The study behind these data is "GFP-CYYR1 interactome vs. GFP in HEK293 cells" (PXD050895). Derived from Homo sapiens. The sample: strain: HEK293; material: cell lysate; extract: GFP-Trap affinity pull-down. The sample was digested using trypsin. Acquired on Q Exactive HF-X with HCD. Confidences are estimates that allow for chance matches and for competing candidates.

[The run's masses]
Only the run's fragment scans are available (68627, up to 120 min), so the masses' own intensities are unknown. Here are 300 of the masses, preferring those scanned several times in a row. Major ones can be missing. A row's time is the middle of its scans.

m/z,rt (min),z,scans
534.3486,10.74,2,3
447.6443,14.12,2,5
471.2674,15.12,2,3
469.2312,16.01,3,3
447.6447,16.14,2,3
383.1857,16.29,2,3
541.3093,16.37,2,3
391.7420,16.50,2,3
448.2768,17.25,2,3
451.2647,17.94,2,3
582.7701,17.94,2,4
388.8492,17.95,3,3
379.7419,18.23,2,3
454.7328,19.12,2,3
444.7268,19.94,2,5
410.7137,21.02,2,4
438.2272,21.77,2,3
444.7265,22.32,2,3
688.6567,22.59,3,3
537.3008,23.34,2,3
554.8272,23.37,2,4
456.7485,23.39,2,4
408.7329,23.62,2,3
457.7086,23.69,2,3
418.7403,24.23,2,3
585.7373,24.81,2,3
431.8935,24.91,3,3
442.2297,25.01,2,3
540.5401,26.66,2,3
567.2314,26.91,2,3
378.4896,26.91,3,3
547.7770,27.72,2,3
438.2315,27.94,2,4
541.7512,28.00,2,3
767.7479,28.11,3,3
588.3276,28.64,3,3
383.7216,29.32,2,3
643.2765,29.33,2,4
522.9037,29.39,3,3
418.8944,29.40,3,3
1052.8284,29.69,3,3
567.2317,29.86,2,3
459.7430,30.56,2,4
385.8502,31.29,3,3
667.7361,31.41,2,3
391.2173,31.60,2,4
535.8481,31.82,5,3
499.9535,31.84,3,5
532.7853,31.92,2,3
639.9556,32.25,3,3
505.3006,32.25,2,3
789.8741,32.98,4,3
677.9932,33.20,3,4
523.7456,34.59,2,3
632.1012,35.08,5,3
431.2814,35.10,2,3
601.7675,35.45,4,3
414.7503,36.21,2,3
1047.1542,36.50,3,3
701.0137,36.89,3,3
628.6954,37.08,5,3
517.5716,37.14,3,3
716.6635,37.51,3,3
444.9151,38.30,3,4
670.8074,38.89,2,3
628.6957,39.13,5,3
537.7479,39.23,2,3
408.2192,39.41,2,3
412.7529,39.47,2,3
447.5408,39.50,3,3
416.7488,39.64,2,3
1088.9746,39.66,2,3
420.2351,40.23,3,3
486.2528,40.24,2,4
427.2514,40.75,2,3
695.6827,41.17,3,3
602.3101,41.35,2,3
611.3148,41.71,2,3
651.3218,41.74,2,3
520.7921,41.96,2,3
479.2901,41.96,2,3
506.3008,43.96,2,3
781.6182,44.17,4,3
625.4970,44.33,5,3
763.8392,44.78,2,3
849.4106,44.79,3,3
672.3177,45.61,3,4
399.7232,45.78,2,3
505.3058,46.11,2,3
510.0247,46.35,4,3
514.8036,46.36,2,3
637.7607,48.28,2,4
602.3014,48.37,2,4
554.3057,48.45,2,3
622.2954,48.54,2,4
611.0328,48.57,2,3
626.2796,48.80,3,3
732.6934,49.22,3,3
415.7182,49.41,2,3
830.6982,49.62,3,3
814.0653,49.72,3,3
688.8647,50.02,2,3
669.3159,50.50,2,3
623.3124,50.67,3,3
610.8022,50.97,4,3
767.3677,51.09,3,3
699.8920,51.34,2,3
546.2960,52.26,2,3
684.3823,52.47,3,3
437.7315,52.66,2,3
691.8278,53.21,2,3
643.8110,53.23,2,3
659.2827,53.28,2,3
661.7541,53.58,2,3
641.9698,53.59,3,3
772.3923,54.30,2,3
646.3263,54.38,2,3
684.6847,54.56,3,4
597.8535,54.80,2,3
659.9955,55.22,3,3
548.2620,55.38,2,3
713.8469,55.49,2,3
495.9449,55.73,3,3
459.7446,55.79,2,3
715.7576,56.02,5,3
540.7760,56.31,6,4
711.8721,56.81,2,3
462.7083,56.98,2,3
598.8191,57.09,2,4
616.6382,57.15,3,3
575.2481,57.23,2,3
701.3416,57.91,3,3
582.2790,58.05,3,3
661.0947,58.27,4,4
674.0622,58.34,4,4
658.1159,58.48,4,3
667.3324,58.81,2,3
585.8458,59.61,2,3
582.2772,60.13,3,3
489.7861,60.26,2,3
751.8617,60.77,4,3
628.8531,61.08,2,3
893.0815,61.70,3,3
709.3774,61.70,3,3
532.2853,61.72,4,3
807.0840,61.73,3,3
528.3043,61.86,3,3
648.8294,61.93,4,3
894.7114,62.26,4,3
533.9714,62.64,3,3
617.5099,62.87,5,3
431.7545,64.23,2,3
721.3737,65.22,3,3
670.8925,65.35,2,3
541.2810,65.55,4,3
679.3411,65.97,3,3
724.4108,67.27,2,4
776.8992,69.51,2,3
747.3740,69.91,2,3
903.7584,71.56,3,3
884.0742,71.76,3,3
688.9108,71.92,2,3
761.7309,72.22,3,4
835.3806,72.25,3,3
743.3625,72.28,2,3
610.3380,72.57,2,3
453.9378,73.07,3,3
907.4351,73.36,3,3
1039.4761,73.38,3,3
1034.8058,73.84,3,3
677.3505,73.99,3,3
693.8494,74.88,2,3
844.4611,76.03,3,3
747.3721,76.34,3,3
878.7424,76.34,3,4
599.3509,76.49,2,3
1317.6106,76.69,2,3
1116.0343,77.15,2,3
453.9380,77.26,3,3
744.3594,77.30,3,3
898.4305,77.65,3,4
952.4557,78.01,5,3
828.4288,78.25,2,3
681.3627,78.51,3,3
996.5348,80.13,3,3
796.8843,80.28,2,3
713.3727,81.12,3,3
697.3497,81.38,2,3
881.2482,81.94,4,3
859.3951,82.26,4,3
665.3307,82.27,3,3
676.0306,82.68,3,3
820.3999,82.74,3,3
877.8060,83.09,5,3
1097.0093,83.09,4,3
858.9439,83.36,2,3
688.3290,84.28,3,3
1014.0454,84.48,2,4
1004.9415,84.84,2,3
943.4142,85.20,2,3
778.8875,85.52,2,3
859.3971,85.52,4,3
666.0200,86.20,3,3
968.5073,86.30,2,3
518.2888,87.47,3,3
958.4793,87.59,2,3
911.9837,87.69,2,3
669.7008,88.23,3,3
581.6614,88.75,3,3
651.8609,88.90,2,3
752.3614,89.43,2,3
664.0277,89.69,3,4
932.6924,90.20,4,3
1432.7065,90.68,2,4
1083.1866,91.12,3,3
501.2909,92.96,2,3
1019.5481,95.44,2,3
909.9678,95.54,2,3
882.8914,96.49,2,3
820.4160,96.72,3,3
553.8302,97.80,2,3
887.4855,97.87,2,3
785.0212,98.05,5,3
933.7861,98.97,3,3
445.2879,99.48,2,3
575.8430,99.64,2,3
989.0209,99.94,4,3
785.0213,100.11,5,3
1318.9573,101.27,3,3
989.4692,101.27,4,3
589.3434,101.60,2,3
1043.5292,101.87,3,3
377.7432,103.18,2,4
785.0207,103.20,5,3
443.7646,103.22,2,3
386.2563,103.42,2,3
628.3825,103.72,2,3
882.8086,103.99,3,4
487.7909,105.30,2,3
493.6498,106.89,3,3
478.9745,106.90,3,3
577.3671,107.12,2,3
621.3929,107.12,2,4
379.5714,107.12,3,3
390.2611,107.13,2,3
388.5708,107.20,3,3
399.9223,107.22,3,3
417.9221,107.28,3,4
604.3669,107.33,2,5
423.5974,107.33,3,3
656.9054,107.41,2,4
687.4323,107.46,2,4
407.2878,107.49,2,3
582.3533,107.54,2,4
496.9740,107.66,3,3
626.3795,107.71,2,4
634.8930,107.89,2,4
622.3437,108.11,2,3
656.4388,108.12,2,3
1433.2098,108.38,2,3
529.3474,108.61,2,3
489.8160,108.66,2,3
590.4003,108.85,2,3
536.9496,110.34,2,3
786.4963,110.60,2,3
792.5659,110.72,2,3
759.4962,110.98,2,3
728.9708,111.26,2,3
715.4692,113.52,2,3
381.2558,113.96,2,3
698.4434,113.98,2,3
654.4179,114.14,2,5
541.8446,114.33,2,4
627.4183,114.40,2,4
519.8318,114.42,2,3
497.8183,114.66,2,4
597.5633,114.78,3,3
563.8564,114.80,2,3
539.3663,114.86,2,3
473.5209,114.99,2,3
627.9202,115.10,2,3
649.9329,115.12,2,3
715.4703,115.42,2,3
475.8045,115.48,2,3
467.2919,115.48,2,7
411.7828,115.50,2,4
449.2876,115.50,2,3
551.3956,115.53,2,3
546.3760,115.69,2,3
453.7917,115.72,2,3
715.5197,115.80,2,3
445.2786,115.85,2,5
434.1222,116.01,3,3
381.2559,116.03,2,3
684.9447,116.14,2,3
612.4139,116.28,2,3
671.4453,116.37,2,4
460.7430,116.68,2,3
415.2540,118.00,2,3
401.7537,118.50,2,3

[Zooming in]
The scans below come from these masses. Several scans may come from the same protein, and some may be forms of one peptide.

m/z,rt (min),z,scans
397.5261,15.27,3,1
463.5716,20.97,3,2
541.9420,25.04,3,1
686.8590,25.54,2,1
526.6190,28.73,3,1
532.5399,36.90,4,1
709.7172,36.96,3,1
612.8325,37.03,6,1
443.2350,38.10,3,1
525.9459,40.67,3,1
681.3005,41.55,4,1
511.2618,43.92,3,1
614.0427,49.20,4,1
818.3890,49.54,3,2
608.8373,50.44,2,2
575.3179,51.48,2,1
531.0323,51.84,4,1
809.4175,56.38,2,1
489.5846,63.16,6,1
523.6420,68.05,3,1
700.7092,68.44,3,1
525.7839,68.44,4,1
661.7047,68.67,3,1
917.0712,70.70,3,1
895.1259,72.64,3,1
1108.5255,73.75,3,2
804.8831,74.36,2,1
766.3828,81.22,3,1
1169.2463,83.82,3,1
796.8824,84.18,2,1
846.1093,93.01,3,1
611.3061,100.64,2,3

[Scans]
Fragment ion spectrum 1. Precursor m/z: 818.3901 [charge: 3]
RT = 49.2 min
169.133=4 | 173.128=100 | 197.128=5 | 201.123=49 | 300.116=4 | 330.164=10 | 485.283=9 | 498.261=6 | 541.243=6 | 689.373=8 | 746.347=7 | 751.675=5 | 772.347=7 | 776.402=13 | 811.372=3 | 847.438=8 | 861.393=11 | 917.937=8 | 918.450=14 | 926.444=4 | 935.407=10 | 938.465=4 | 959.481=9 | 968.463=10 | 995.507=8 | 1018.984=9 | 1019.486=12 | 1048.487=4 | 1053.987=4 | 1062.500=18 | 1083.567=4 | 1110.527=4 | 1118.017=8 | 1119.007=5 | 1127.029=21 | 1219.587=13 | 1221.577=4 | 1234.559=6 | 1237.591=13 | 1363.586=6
Fragment assignments:
mz,ion
541.243,y5
772.347,y7 +CK
935.407,y8 +Y
1048.487,y9 +I
1234.559,y11 +GE
1363.586,y12 +E
746.347,y13^2 +K
861.393,y15^2 +TE
917.937,y16^2 +L
968.463,y17^2 +T
1018.984,y18^2 +T
1062.500,y19^2 +S
1127.029,y20^2 +E
201.123,b2 +SL
330.164,b3 +E
1219.587,b11
1053.987,y19-17^2
1118.017,y20-18^2
173.128,a2
1019.486,y18^2 iso1
ID: SLESTTLTEKEGEIYCKGCYAK - 99%

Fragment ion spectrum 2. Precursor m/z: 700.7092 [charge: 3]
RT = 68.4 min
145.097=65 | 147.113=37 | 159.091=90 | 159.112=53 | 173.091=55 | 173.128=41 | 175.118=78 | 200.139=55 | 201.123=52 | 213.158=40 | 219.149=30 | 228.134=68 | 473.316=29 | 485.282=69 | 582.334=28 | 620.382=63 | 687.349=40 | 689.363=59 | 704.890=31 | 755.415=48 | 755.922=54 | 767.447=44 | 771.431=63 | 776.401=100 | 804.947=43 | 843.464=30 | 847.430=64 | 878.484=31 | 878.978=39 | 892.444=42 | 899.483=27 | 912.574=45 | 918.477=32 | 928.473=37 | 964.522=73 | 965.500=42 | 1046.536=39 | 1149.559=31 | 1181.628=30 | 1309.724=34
Fragment assignments:
mz,ion
147.113,y1 +K
473.316,y4 +LGR
620.382,y5 +F
767.447,y6 +F
1181.628,y10
1309.724,y11 +K
704.890,y12^2 +V
755.415,y13^2 +T
804.947,y14^2 +V
878.484,y15^2 +F
964.522,y17^2 +GD
173.091,b2 +AT
145.097,a2
755.922,y13^2 iso1
ID: ATGDFVTVKDGEIFFLGRK - 99%

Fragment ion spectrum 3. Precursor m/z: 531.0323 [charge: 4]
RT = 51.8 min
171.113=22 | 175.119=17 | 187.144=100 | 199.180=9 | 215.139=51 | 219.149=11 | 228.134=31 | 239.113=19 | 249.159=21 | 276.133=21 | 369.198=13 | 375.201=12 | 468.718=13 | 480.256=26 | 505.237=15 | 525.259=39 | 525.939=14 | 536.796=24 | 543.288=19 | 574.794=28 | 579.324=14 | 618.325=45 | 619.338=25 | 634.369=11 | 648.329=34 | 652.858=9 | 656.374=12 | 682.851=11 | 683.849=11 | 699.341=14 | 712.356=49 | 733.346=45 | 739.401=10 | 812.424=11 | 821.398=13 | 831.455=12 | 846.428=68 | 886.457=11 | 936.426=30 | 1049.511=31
Fragment assignments:
mz,ion
175.119,y1 +R
634.369,y5
480.256,y8^2 +STH
536.796,y9^2 +L
618.325,y10^2 +Y
682.851,y11^2 +E
543.288,b5
656.374,b6 +L
886.457,b8 +TE
1049.511,b9 +Y
525.259,b9^2
739.401,b7-18
ID: LSRADLTEYLSTHYKAPR - 90%

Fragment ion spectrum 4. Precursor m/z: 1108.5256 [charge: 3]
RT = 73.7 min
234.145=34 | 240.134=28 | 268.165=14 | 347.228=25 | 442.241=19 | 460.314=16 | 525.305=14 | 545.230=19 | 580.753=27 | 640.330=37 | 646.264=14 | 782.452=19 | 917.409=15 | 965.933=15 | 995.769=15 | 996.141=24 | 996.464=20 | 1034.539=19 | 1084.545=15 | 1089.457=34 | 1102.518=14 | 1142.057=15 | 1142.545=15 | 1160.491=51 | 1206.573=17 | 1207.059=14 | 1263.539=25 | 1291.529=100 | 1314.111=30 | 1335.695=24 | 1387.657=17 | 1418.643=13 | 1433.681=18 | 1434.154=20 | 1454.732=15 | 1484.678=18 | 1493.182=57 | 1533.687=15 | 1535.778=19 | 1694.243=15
Fragment assignments: no ion series assigned
ID: not identified

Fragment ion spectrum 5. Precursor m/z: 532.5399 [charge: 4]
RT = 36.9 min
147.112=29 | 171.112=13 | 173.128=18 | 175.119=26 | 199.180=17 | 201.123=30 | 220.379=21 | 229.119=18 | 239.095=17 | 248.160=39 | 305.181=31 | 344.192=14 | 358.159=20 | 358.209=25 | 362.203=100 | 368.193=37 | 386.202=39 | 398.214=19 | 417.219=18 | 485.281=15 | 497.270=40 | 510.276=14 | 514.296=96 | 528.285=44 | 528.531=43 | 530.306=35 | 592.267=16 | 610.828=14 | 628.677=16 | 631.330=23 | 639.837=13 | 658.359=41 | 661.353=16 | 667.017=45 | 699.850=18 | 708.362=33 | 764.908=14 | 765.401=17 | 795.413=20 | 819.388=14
Fragment assignments:
mz,ion
175.119,y1 +R
417.219,y3 +QN
530.306,y4 +L
658.359,y5 +Q
795.413,y6 +H
398.214,y6^2
639.837,y10^2
708.362,y11^2 +H
764.908,y12^2 +L
510.276,y12^3
628.677,y15^3 +LEI
667.017,y16^3 +D
631.330,y10-17^2
699.850,y11-17^2
528.285,precursor-17^4
358.159,int. DLE
528.531,precursor-17^4 iso1
ID: KDLEILHQQNIHQLQNR - 99%

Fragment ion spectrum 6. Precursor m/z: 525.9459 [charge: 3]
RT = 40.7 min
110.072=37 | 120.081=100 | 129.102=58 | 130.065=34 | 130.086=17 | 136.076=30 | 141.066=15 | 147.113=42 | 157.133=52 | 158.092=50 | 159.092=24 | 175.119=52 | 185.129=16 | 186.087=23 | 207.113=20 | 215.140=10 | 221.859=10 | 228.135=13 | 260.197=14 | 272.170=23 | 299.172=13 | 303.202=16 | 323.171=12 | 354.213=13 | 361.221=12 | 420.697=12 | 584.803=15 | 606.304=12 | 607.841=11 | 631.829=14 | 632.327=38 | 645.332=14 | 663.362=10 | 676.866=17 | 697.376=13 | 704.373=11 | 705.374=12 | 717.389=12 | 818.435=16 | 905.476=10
Fragment assignments:
mz,ion
175.119,y1 +R
645.332,y6
323.171,y6^2
704.373,b6
158.092,y1-17
584.803,y11-17^2
136.076,Imm-Y
ID: ARYVDVLNPSGTQR - 60%

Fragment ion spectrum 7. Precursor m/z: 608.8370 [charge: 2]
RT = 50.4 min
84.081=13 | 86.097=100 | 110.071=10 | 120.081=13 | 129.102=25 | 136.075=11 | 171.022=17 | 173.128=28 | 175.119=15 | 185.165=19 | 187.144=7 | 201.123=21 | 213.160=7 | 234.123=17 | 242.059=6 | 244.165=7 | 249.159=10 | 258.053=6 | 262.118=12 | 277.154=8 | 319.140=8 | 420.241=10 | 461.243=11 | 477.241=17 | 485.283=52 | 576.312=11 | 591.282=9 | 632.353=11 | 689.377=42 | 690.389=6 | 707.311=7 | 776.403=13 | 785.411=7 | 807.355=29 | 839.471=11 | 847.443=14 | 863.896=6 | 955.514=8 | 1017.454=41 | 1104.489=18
Fragment assignments:
mz,ion
175.119,y1 +R
839.471,y8
420.241,y8^2
277.154,b2 +LY
249.159,a2
86.097,Imm-L/I
136.075,Imm-Y
ID: LYTPSGNIVPR - 90%

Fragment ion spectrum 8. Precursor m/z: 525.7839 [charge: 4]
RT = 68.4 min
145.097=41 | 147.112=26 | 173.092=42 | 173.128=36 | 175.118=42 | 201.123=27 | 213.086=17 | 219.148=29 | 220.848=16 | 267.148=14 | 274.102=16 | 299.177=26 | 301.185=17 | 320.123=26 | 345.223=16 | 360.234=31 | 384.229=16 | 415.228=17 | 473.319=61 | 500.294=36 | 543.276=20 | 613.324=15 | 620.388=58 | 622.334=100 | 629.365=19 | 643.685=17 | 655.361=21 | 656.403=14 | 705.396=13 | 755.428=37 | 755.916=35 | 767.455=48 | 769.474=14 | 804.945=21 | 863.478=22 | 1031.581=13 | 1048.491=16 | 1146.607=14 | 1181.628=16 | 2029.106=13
The same neutral mass as scan 2, at another charge and at about the same time. Recurring here: that scan's b2, y1, y4, y5, y6, y10, y13^2 and y14^2.
Fragment assignments:
mz,ion
147.112,y1 +K
360.234,y3 +GR
473.319,y4 +L
620.388,y5 +F
767.455,y6 +F
384.229,y6^2
1181.628,y10
655.361,y11^2 +K
755.428,y13^2 +TV
804.945,y14^2 +V
173.092,b2 +AT
145.097,a2
173.128,int. VT-28
201.123,int. VT
274.102,int. TGD
320.123,int. GDF
ID: ATGDFVTVKDGEIFFLGRK - 99%

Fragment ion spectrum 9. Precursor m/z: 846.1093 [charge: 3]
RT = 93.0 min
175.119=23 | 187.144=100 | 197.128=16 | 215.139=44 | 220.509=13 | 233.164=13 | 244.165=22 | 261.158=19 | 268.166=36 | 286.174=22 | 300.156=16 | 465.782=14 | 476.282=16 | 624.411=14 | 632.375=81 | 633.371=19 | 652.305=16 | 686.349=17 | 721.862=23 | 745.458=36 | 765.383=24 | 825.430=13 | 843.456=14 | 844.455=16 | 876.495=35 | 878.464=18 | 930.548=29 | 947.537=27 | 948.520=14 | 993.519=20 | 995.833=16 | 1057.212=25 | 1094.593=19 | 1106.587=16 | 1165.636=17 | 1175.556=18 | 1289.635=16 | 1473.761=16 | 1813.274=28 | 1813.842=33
Fragment assignments:
mz,ion
175.119,y1 +R
476.282,y4 +TTV
632.375,y6 +GV
745.458,y7 +L
876.495,y8 +M
947.537,y9 +A
1094.593,y10 +F
1165.636,y11 +A
300.156,b3 +LGE
1175.556,b11
686.349,b13^2 +PV
721.862,b14^2 +A
825.430,y16-17^2
268.166,int. PVA
ID: LGEVEDARGFTPVAFAMLGVTTVR - 90%

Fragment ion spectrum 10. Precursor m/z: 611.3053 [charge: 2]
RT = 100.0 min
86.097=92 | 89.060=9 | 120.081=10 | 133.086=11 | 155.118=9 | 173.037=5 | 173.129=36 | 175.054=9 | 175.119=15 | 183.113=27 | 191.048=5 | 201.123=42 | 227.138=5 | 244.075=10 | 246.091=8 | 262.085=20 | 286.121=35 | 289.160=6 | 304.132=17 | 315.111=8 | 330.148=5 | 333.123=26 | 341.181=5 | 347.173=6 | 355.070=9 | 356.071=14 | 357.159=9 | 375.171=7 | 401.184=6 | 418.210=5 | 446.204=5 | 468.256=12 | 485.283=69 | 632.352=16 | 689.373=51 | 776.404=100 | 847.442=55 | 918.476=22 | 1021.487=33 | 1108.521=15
Fragment assignments: no ion series assigned
ID: none found

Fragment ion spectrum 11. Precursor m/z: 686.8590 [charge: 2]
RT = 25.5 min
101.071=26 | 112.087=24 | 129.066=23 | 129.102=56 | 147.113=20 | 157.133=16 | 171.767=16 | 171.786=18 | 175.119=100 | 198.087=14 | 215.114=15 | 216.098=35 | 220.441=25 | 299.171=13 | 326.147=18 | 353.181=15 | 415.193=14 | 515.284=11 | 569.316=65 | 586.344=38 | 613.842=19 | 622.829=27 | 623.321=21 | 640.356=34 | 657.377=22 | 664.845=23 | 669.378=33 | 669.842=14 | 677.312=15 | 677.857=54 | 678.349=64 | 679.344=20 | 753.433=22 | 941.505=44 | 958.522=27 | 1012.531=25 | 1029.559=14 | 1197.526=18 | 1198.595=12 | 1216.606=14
Fragment assignments:
mz,ion
175.119,y1 +R
586.344,y5
657.377,y6 +A
958.522,y9 +GML
1029.559,y10 +A
515.284,y10^2
622.829,y12^2 +SQ
129.066,b2 +GA
216.098,b3 +S
415.193,b5 +QA
1198.595,b13
569.316,y5-17
640.356,y6-17
753.433,y7-17
941.505,y9-17
1012.531,y10-17
198.087,b3-18
326.147,b4-18
101.071,a2
677.857,precursor-18^2
678.349,precursor-17^2
112.087,Imm-R-17
ID: GASQAGMLAPGTRR - 99%

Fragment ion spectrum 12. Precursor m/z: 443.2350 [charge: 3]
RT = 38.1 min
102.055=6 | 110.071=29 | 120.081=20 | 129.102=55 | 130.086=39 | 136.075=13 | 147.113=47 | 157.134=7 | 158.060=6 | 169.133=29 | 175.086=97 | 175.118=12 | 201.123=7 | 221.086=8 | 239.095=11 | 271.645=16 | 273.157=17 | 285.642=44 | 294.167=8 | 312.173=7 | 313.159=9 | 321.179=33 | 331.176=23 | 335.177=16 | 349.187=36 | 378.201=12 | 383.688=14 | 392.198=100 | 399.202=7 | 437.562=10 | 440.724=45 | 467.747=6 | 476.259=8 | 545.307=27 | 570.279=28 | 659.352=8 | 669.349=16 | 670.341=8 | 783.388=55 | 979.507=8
Fragment assignments:
mz,ion
175.118,y1 +R
545.307,y5
273.157,y5^2
659.352,y6 +N
669.349,b7
783.388,b8 +N
378.201,y7-17^2
437.562,precursor-17^3
ID: SGISPNLNVVDGR - 60%

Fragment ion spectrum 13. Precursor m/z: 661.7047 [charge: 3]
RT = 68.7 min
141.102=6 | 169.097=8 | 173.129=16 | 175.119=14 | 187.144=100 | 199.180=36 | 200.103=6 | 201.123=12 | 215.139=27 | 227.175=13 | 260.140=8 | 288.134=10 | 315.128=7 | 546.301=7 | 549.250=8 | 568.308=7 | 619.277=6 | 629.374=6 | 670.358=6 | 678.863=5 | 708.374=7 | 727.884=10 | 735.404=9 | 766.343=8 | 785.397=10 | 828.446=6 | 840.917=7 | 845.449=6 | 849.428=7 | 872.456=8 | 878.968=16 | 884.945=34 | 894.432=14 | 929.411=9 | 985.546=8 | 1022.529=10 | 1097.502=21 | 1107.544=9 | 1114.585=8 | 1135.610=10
Fragment assignments:
mz,ion
175.119,y1 +R
629.374,y5
872.456,y7 +NE
985.546,y8 +L
1114.585,y9 +E
678.863,y11^2 +NK
735.404,y12^2 +L
828.446,y13^2 +W
878.968,y14^2 +T
227.175,b2 +LI
670.358,y11-17^2
199.180,a2
ID: LITWLNKELNENQLVR - 99%
Probably mixed in: TVTNAVVTVPAYFNDSQR (3+), giving b2 201.123, y5 619.277, y6 766.343, y7 929.411, y9 1097.502

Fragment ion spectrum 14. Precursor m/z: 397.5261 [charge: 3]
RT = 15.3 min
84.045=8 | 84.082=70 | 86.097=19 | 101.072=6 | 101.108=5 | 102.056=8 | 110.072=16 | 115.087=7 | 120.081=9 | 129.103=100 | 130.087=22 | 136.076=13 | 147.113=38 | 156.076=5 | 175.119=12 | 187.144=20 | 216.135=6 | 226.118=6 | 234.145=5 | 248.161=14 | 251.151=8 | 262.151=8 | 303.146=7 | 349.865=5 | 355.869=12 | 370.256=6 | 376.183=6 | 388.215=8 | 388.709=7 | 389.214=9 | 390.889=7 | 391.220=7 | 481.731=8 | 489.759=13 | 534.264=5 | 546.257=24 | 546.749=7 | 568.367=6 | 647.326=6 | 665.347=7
Fragment assignments: no ion series assigned
ID: none found

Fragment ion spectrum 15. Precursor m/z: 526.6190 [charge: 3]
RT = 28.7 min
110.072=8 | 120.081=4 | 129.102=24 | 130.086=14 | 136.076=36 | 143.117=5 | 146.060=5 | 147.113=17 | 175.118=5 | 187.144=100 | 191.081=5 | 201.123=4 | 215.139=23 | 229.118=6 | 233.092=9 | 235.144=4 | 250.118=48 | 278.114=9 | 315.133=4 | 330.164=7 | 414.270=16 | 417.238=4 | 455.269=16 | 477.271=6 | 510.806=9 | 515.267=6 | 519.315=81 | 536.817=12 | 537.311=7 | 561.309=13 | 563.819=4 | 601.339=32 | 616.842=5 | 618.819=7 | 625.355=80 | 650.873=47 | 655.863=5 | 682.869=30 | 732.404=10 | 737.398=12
Fragment assignments:
mz,ion
147.113,y1 +K
414.270,y4 +PGI
536.817,y9^2
601.339,y10^2 +E
650.873,y11^2 +V
732.404,y12^2 +Y
278.114,b2 +NY
129.102,y1-18
130.086,y1-17
250.118,a2
136.076,Imm-Y
ID: NYVENRPKYPGIK - 99%

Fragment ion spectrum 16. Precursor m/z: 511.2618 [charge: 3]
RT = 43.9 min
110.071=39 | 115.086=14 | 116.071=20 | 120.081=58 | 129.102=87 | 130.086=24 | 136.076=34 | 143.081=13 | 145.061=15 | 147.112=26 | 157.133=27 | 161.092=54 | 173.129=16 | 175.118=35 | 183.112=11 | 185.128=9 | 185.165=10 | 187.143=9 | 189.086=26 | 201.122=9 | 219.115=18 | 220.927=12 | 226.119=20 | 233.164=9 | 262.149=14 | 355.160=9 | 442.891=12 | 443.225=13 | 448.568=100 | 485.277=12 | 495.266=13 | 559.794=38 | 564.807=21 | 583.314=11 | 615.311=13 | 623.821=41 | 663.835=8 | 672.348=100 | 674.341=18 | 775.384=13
Fragment assignments:
mz,ion
175.118,y1 +R
495.266,y8^2
559.794,y9^2 +E
623.821,y10^2 +Q
672.348,y11^2 +P
448.568,y11^3
189.086,b2 +TS
615.311,y10-17^2
663.835,y11-17^2
161.092,a2
355.160,int. PQE
ID: TSPQELSEELSRR - 90%

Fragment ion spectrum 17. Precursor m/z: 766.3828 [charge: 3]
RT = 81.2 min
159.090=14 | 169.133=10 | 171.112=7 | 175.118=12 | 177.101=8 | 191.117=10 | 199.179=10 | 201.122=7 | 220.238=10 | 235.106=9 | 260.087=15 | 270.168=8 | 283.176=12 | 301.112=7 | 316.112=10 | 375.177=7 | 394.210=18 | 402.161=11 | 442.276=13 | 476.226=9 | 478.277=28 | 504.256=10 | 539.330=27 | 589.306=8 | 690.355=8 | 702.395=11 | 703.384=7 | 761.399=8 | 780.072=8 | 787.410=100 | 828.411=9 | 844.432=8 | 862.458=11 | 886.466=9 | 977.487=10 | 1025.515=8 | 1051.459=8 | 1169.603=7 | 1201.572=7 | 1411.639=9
Fragment assignments:
mz,ion
175.118,y1 +R
375.177,y3 +PC
476.226,y4 +T
589.306,y5 +L
690.355,y6 +T
787.410,y7 +P
394.210,y7^2
886.466,y8 +V
1201.572,y11 +EDA
478.277,b5
761.399,b7 +PW
862.458,b8 +T
1025.515,b9 +Y
1411.639,b13
844.432,b8-18
504.256,b9-18^2
171.112,int. LG
235.106,int. YA
316.112,int. AED
159.090,Imm-W
ID: HLGGIPWTYAEDAVPTLTPCR - 99%

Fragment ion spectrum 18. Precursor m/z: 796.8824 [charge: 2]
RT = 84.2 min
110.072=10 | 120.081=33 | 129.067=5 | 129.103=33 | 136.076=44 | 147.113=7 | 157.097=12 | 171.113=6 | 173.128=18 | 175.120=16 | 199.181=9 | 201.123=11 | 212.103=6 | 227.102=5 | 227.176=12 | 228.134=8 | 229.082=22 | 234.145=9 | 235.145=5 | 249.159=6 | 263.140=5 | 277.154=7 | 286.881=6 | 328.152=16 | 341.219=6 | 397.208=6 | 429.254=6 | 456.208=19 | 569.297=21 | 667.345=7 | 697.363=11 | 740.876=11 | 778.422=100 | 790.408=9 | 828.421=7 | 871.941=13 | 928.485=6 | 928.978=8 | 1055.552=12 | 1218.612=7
Fragment assignments:
mz,ion
227.176,b2 +LL
429.254,b4 +MA
199.181,a2
120.081,Imm-F
ID: LLMAVENAQGFEGVD - 60%
Probably mixed in: SLADRLGDLNYLIYVFPDRPKDEVYSK (4+), giving y1 147.113, b2 201.123, y2 234.145, y3 397.208, b8 828.421, b10 1055.552, b11 1218.612

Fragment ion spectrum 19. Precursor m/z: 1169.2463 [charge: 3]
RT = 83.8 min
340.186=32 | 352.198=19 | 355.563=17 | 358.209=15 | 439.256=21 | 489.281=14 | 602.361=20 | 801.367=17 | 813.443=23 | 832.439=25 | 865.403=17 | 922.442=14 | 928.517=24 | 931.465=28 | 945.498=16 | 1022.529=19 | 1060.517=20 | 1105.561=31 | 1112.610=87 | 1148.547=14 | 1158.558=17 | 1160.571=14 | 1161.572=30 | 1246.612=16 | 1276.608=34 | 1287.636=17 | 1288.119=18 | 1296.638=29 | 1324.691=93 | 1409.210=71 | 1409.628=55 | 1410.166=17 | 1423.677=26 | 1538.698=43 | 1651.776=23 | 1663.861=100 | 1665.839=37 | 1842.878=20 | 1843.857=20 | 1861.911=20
Fragment assignments:
mz,ion
928.517,y8
1112.610,y10 +PS
1324.691,y12 +PD
1663.861,y15 +PEL
832.439,y15^2
1296.638,y23^2
813.443,b8
1158.558,b11 +TED
801.367,b15^2
865.403,b16^2 +Q
1842.878,b17 +I
1287.636,y23-18^2
1288.119,y23-17^2
340.186,int. IPE
ID: VASEAQKVTEDGEQEQIPELPDPSLEMGILPR - 90%

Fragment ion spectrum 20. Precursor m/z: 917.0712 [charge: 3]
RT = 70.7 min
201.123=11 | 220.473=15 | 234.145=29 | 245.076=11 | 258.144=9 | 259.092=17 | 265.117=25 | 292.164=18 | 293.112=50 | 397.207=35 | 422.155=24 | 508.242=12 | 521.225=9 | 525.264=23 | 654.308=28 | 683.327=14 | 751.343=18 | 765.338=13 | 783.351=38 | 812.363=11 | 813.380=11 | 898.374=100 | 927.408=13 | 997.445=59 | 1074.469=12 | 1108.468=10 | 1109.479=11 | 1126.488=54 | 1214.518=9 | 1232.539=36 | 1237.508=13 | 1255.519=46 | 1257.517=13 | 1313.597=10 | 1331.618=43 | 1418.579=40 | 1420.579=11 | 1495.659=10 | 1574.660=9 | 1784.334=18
Fragment assignments:
mz,ion
234.145,y2 +SK
397.207,y3 +Y
525.264,y4 +Q
654.308,y5 +E
783.351,y6 +E
898.374,y7 +D
997.445,y8 +V
1126.488,y9 +E
1255.519,y10 +E
1418.579,y11 +Y
1574.660,y13 +GV
292.164,b2 +YK
683.327,b5 +YEV
927.408,b7 +ED
1074.469,b8 +F
1232.539,b10 +TG
1331.618,b11 +V
812.363,b13^2 +YE
508.242,y4-17
765.338,y6-18
1108.468,y9-18
1109.479,y9-17
1237.508,y10-18
1214.518,b10-18
1313.597,b11-18
245.076,int. ED
258.144,int. TGV
259.092,int. EE
265.117,int. YE-28
293.112,int. YE
422.155,int. YEE
521.225,int. YEVE
ID: YKYEVEDFTGVYEEVDEEQYSK - 99%

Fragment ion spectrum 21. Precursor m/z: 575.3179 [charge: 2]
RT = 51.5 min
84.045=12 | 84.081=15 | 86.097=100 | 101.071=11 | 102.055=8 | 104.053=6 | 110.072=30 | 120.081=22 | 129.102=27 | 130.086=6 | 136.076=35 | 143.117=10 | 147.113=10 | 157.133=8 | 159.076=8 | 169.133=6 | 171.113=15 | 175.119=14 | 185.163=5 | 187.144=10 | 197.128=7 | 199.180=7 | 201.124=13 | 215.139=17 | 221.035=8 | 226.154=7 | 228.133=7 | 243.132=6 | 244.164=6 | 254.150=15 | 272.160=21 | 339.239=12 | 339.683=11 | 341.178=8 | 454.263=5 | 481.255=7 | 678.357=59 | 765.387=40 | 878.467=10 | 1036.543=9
Fragment assignments:
mz,ion
175.119,y1 +R
678.357,y6
339.683,y6^2
765.387,y7 +S
878.467,y8 +L
1036.543,y10 +GT
171.113,b2 +LG
272.160,b3 +T
481.255,y9-18^2
254.150,b3-18
454.263,b5-18
143.117,a2
244.164,a3
159.076,int. GT
187.144,int. TL-28
197.128,int. TL-18
201.124,int. LS
215.139,int. TL
86.097,Imm-L/I
120.081,Imm-F
ID: LGTLSPAFSTR - 99%

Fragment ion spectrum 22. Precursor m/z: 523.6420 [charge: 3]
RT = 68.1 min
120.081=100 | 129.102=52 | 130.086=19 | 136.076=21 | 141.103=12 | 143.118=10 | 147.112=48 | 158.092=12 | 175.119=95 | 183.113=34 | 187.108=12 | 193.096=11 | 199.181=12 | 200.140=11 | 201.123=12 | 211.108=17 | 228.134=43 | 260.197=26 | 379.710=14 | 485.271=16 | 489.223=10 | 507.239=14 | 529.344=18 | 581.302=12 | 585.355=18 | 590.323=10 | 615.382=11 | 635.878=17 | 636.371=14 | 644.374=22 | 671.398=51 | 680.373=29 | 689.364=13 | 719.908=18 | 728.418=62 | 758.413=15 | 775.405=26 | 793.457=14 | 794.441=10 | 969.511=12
Fragment assignments:
mz,ion
147.112,y1 +K
260.197,y2 +L
615.382,y5 +QNL
585.355,y10^2
635.878,y11^2 +T
671.398,y12^2 +A
728.418,y13^2 +N
228.134,b2 +LN
129.102,y1-18
130.086,y1-17
719.908,y13-17^2
211.108,b2-17
200.140,a2
ID: LNATGRDLLQNLLK - 99%

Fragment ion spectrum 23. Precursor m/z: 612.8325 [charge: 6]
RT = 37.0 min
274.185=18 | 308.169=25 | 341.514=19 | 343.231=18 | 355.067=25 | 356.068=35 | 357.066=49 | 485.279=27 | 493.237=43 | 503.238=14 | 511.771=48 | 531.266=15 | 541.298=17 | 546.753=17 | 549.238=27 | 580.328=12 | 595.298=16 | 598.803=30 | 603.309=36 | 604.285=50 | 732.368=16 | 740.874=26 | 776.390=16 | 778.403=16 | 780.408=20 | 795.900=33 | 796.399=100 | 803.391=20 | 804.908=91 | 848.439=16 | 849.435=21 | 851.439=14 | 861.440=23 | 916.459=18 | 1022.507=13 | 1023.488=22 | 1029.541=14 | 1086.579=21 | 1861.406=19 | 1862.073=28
Fragment assignments: no ion series assigned
ID: unknown

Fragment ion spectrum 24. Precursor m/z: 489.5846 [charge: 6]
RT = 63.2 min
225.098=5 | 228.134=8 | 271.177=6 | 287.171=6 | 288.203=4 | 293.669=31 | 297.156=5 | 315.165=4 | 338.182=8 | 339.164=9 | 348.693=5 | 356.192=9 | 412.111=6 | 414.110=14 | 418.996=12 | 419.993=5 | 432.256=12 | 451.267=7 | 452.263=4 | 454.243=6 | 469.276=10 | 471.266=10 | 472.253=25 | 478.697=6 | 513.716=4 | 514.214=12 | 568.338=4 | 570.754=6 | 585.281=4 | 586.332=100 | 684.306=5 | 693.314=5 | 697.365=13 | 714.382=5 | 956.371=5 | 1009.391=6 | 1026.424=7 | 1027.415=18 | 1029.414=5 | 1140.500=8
Fragment assignments: no ion series assigned
ID: unidentified

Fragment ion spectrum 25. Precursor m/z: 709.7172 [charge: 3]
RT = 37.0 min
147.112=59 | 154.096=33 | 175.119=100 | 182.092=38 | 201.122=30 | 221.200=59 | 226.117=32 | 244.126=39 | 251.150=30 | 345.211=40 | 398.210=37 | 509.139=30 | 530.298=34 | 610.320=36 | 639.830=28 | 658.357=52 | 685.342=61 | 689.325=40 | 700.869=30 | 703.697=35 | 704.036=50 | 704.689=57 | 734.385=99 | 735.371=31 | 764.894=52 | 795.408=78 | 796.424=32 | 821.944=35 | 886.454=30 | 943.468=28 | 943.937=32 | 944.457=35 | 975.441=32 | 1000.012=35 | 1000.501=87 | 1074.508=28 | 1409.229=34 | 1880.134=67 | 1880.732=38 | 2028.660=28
The same neutral mass as scan 5, at another charge and at about the same time. Recurring here: that scan's y1, y4, y5, y6, y6^2, y10^2 and y12^2.
Fragment assignments:
mz,ion
175.119,y1 +R
530.298,y4 +LQN
658.357,y5 +Q
795.408,y6 +H
398.210,y6^2
639.830,y10^2
764.894,y12^2 +LH
1000.012,y16^2
244.126,b2 +KD
610.320,b10^2
226.117,b2-18
703.697,precursor-18^3
704.036,precursor-17^3
ID: KDLEILHQQNIHQLQNR - 99%

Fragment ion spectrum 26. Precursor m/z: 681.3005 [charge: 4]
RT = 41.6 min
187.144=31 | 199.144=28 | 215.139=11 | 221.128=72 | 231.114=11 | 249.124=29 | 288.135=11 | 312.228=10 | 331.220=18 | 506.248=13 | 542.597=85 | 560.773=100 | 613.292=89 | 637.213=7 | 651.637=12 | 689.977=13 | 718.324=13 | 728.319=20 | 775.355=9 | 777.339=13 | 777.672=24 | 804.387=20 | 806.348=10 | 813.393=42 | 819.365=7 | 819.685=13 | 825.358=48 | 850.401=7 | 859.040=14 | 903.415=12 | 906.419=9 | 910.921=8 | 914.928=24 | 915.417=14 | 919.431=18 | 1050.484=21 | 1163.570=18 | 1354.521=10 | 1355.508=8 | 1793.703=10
Fragment assignments:
mz,ion
331.220,y2 +RR
560.773,y9^2
813.393,y13^2
542.597,y13^3
919.431,y15^2 +PD
613.292,y15^3
651.637,y16^3 +D
689.977,y17^3 +D
728.319,y18^3 +D
777.339,y19^3 +F
806.348,y20^3 +S
825.358,y21^3 +G
859.040,y22^3 +T
249.124,b2 +FT
804.387,y13-18^2
910.921,y15-17^2
231.114,b2-18
288.135,b3-18
221.128,a2
506.248,int. DPHR
718.324,int. PDPHRD
777.672,y19^3 iso1
ID: FTGSFDDDPDPHRDPYGEEVDRR - 99%

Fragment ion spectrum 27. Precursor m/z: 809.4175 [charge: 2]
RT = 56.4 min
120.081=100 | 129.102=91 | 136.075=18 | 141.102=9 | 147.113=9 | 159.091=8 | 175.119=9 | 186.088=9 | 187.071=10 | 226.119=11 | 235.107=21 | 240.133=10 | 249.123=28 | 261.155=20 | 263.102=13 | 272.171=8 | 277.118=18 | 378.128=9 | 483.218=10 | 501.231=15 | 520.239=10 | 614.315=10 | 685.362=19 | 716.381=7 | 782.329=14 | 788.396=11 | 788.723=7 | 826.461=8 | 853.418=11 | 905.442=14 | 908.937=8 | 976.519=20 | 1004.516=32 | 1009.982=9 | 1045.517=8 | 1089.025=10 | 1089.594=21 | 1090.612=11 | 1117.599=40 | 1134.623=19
Fragment assignments:
mz,ion
175.119,y1 +R
272.171,y2 +P
685.362,y6
120.081,Imm-F
ID: KGFRLDTDDGQLPR - 55%

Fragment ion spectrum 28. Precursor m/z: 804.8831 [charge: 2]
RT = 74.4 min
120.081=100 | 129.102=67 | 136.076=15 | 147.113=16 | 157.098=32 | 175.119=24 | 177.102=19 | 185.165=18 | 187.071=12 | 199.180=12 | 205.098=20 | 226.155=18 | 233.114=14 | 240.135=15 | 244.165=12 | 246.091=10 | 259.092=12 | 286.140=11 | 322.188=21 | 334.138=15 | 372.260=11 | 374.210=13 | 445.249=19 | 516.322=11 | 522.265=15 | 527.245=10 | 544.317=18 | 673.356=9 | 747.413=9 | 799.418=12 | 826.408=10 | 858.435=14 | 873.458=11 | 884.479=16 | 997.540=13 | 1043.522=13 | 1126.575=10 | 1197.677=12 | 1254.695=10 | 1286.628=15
Fragment assignments:
mz,ion
233.114,y2 +VD
374.210,b3 +LLM[Oxidation]
445.249,b4 +A
544.317,b5 +V
673.356,b6 +E
858.435,b8 +NA
1043.522,b10 +QG
199.180,a2
516.322,a5
286.140,int. EGV
334.138,int. GFE
120.081,Imm-F
ID: LLM[Oxidation]AVENAQGFEGVD - 99%

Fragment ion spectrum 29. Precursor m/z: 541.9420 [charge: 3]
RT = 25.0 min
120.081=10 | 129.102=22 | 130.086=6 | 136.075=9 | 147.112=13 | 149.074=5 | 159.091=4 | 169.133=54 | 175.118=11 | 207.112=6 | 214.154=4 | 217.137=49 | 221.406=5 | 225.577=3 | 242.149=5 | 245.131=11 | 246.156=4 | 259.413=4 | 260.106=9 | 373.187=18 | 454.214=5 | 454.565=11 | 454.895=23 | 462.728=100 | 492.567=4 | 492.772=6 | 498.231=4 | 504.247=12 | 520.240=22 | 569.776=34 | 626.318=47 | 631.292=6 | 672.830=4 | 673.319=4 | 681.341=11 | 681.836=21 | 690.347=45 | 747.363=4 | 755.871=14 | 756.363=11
Fragment assignments:
mz,ion
175.118,y1 +R
631.292,y9
462.728,y11^2 +HR
520.240,y12^2 +D
569.776,y13^2 +V
626.318,y14^2 +L
690.347,y15^2 +Q
755.871,y16^2 +M
504.247,y16^3
245.131,b2 +LM
373.187,b3 +Q
454.214,y11-17^2
681.341,y15-18^2
681.836,y15-17^2
747.363,y16-17^2
217.137,a2
214.154,int. QL-28
242.149,int. QL
260.106,int. MQ
ID: LMQLVDHRGGGGGGGGR - 99%

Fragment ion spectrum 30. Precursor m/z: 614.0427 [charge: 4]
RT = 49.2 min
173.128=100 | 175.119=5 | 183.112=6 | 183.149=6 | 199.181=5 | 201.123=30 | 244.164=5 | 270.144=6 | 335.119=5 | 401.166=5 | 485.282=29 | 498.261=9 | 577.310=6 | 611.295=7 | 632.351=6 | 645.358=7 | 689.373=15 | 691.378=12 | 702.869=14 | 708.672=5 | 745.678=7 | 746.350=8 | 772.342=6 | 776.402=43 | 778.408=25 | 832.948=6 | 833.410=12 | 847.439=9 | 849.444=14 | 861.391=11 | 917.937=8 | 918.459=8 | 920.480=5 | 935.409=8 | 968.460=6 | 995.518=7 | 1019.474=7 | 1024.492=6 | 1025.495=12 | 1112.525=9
The same neutral mass as scan 1, in a different charge state and at about the same time. Shared peaks include scan 1's b2, y7, y8, y13^2, y15^2, y16^2 and y17^2.
Fragment assignments:
mz,ion
772.342,y7
935.409,y8 +Y
746.350,y13^2
861.391,y15^2 +TE
917.937,y16^2 +L
968.460,y17^2 +T
708.672,y19^3 +ST
201.123,b2 +SL
183.112,b2-18
173.128,a2
ID: SLESTTLTEKEGEIYCKGCYAK - 90%

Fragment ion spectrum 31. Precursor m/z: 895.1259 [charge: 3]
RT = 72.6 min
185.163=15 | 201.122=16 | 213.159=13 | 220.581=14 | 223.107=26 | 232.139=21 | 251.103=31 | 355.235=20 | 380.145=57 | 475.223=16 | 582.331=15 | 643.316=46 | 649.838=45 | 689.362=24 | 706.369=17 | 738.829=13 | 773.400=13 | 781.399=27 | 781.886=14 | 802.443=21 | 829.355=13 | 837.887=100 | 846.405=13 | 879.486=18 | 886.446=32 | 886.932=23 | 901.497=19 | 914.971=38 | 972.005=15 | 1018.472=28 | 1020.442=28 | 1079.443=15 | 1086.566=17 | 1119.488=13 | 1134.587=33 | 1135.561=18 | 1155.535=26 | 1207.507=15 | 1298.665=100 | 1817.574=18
Fragment assignments:
mz,ion
232.139,y2 +GR
781.399,y13^2
914.971,y16^2 +GPL
1134.587,y20^2
1298.665,b13-18
ID: TSLNPNDLGPLPPGWEERIHLDGR - 60%

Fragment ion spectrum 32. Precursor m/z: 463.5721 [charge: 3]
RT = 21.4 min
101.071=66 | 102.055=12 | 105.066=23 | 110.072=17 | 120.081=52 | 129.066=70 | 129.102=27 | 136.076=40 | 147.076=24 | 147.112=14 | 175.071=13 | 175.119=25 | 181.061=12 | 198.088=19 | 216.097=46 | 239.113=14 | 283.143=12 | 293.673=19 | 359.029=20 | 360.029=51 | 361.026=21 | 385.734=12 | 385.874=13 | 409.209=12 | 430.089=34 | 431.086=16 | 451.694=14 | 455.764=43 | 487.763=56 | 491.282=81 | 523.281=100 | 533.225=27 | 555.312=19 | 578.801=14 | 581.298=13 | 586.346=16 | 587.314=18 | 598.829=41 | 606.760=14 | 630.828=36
Against scan 11, this peptide measures about 15.99 Da heavier. The peaks in common include scan 11's b2, b3, y1 and y5. Moved by the same mass, divided by the ion's charge: scan 11's y10^2 to 523.281, y12^2 to 630.828.
Fragment assignments:
mz,ion
175.119,y1 +R
586.346,y5
293.673,y5^2
385.734,y7^2 +LA
487.763,y9^2 +GM[Oxidation]
523.281,y10^2 +A
587.314,y11^2 +Q
630.828,y12^2 +S
129.066,b2 +GA
216.097,b3 +S
455.764,y9-64^2
491.282,y10-64^2
555.312,y11-64^2
578.801,y11-17^2
598.829,y12-64^2
198.088,b3-18
101.071,a2
ID: GASQAGM[Oxidation]LAPGTRR - 99%

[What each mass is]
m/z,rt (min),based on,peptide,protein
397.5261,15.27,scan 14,not assigned,-
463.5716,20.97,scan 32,GASQAGM[Oxidation]LAPGTRR,CNN3
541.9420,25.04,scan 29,LMQLVDHRGGGGGGGGR,DDX17
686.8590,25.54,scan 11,GASQAGMLAPGTRR,CNN3
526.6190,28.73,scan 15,NYVENRPKYPGIK,MAPK9
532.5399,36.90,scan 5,KDLEILHQQNIHQLQNR,SASS6
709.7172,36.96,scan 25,KDLEILHQQNIHQLQNR,SASS6
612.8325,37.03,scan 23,not assigned,-
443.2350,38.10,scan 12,SGISPNLNVVDGR (uncertain),"SASS6, if the peptide is right"
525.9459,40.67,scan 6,ARYVDVLNPSGTQR (uncertain),"SEC16A, if the peptide is right"
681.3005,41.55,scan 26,FTGSFDDDPDPHRDPYGEEVDRR,SEC16A
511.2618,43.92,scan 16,TSPQELSEELSRR,NEDD4L
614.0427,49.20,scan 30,SLESTTLTEKEGEIYCKGCYAK,CSRP2
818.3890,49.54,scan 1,SLESTTLTEKEGEIYCKGCYAK,CSRP2
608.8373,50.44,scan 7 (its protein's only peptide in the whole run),LYTPSGNIVPR,TMEM177 (rests on one peptide)
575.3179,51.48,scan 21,LGTLSPAFSTR,SND1
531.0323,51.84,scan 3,LSRADLTEYLSTHYKAPR,UQCRC1
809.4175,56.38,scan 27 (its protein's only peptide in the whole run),KGFRLDTDDGQLPR (uncertain),"ZNF707, if the peptide is right (rests on one peptide)"
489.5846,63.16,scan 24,not assigned,-
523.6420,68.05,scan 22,LNATGRDLLQNLLK,CDK5
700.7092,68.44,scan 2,ATGDFVTVKDGEIFFLGRK,AASDH
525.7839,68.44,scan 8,ATGDFVTVKDGEIFFLGRK,AASDH
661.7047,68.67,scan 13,LITWLNKELNENQLVR,SASS6
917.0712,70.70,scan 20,YKYEVEDFTGVYEEVDEEQYSK,POLA1
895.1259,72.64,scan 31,TSLNPNDLGPLPPGWEERIHLDGR (uncertain),"NEDD4L, if the peptide is right"
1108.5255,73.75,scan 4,not assigned,-
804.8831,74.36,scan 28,LLM[Oxidation]AVENAQGFEGVD,NEDD4L
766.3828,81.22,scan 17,HLGGIPWTYAEDAVPTLTPCR,UQCRC1
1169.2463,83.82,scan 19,VASEAQKVTEDGEQEQIPELPDPSLEMGILPR,POLA1
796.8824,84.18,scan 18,LLMAVENAQGFEGVD (uncertain),"NEDD4L, if the peptide is right"
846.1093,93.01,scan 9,LGEVEDARGFTPVAFAMLGVTTVR,RHBDD2
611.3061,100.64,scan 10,not assigned,-

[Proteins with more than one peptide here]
- Scans 3 and 17: 2 peptides of Cytochrome b-c1 complex subunit 1, mitochondrial (UQCRC1, P31930). These scans cover residues 211-228 and 249-269 of its 480 residues.
- Scans 5, 13 and 25: 2 peptides of Spindle assembly abnormal protein 6 homolog (SASS6, Q6UVJ0). These scans cover residues 237-253 and 470-485 of its 657 residues. Scan 12 may belong here too.
- Scans 16 and 28: 2 peptides of E3 ubiquitin-protein ligase NEDD4-like (NEDD4L, Q96PU5). These scans cover residues 302-314 and 961-975 of its 975 residues. Scans 18 and 31 may belong here too.
- Scans 19 and 20: 2 peptides of DNA polymerase alpha catalytic subunit (POLA1, P09884). These scans cover residues 47-68 and 882-913 of its 1462 residues.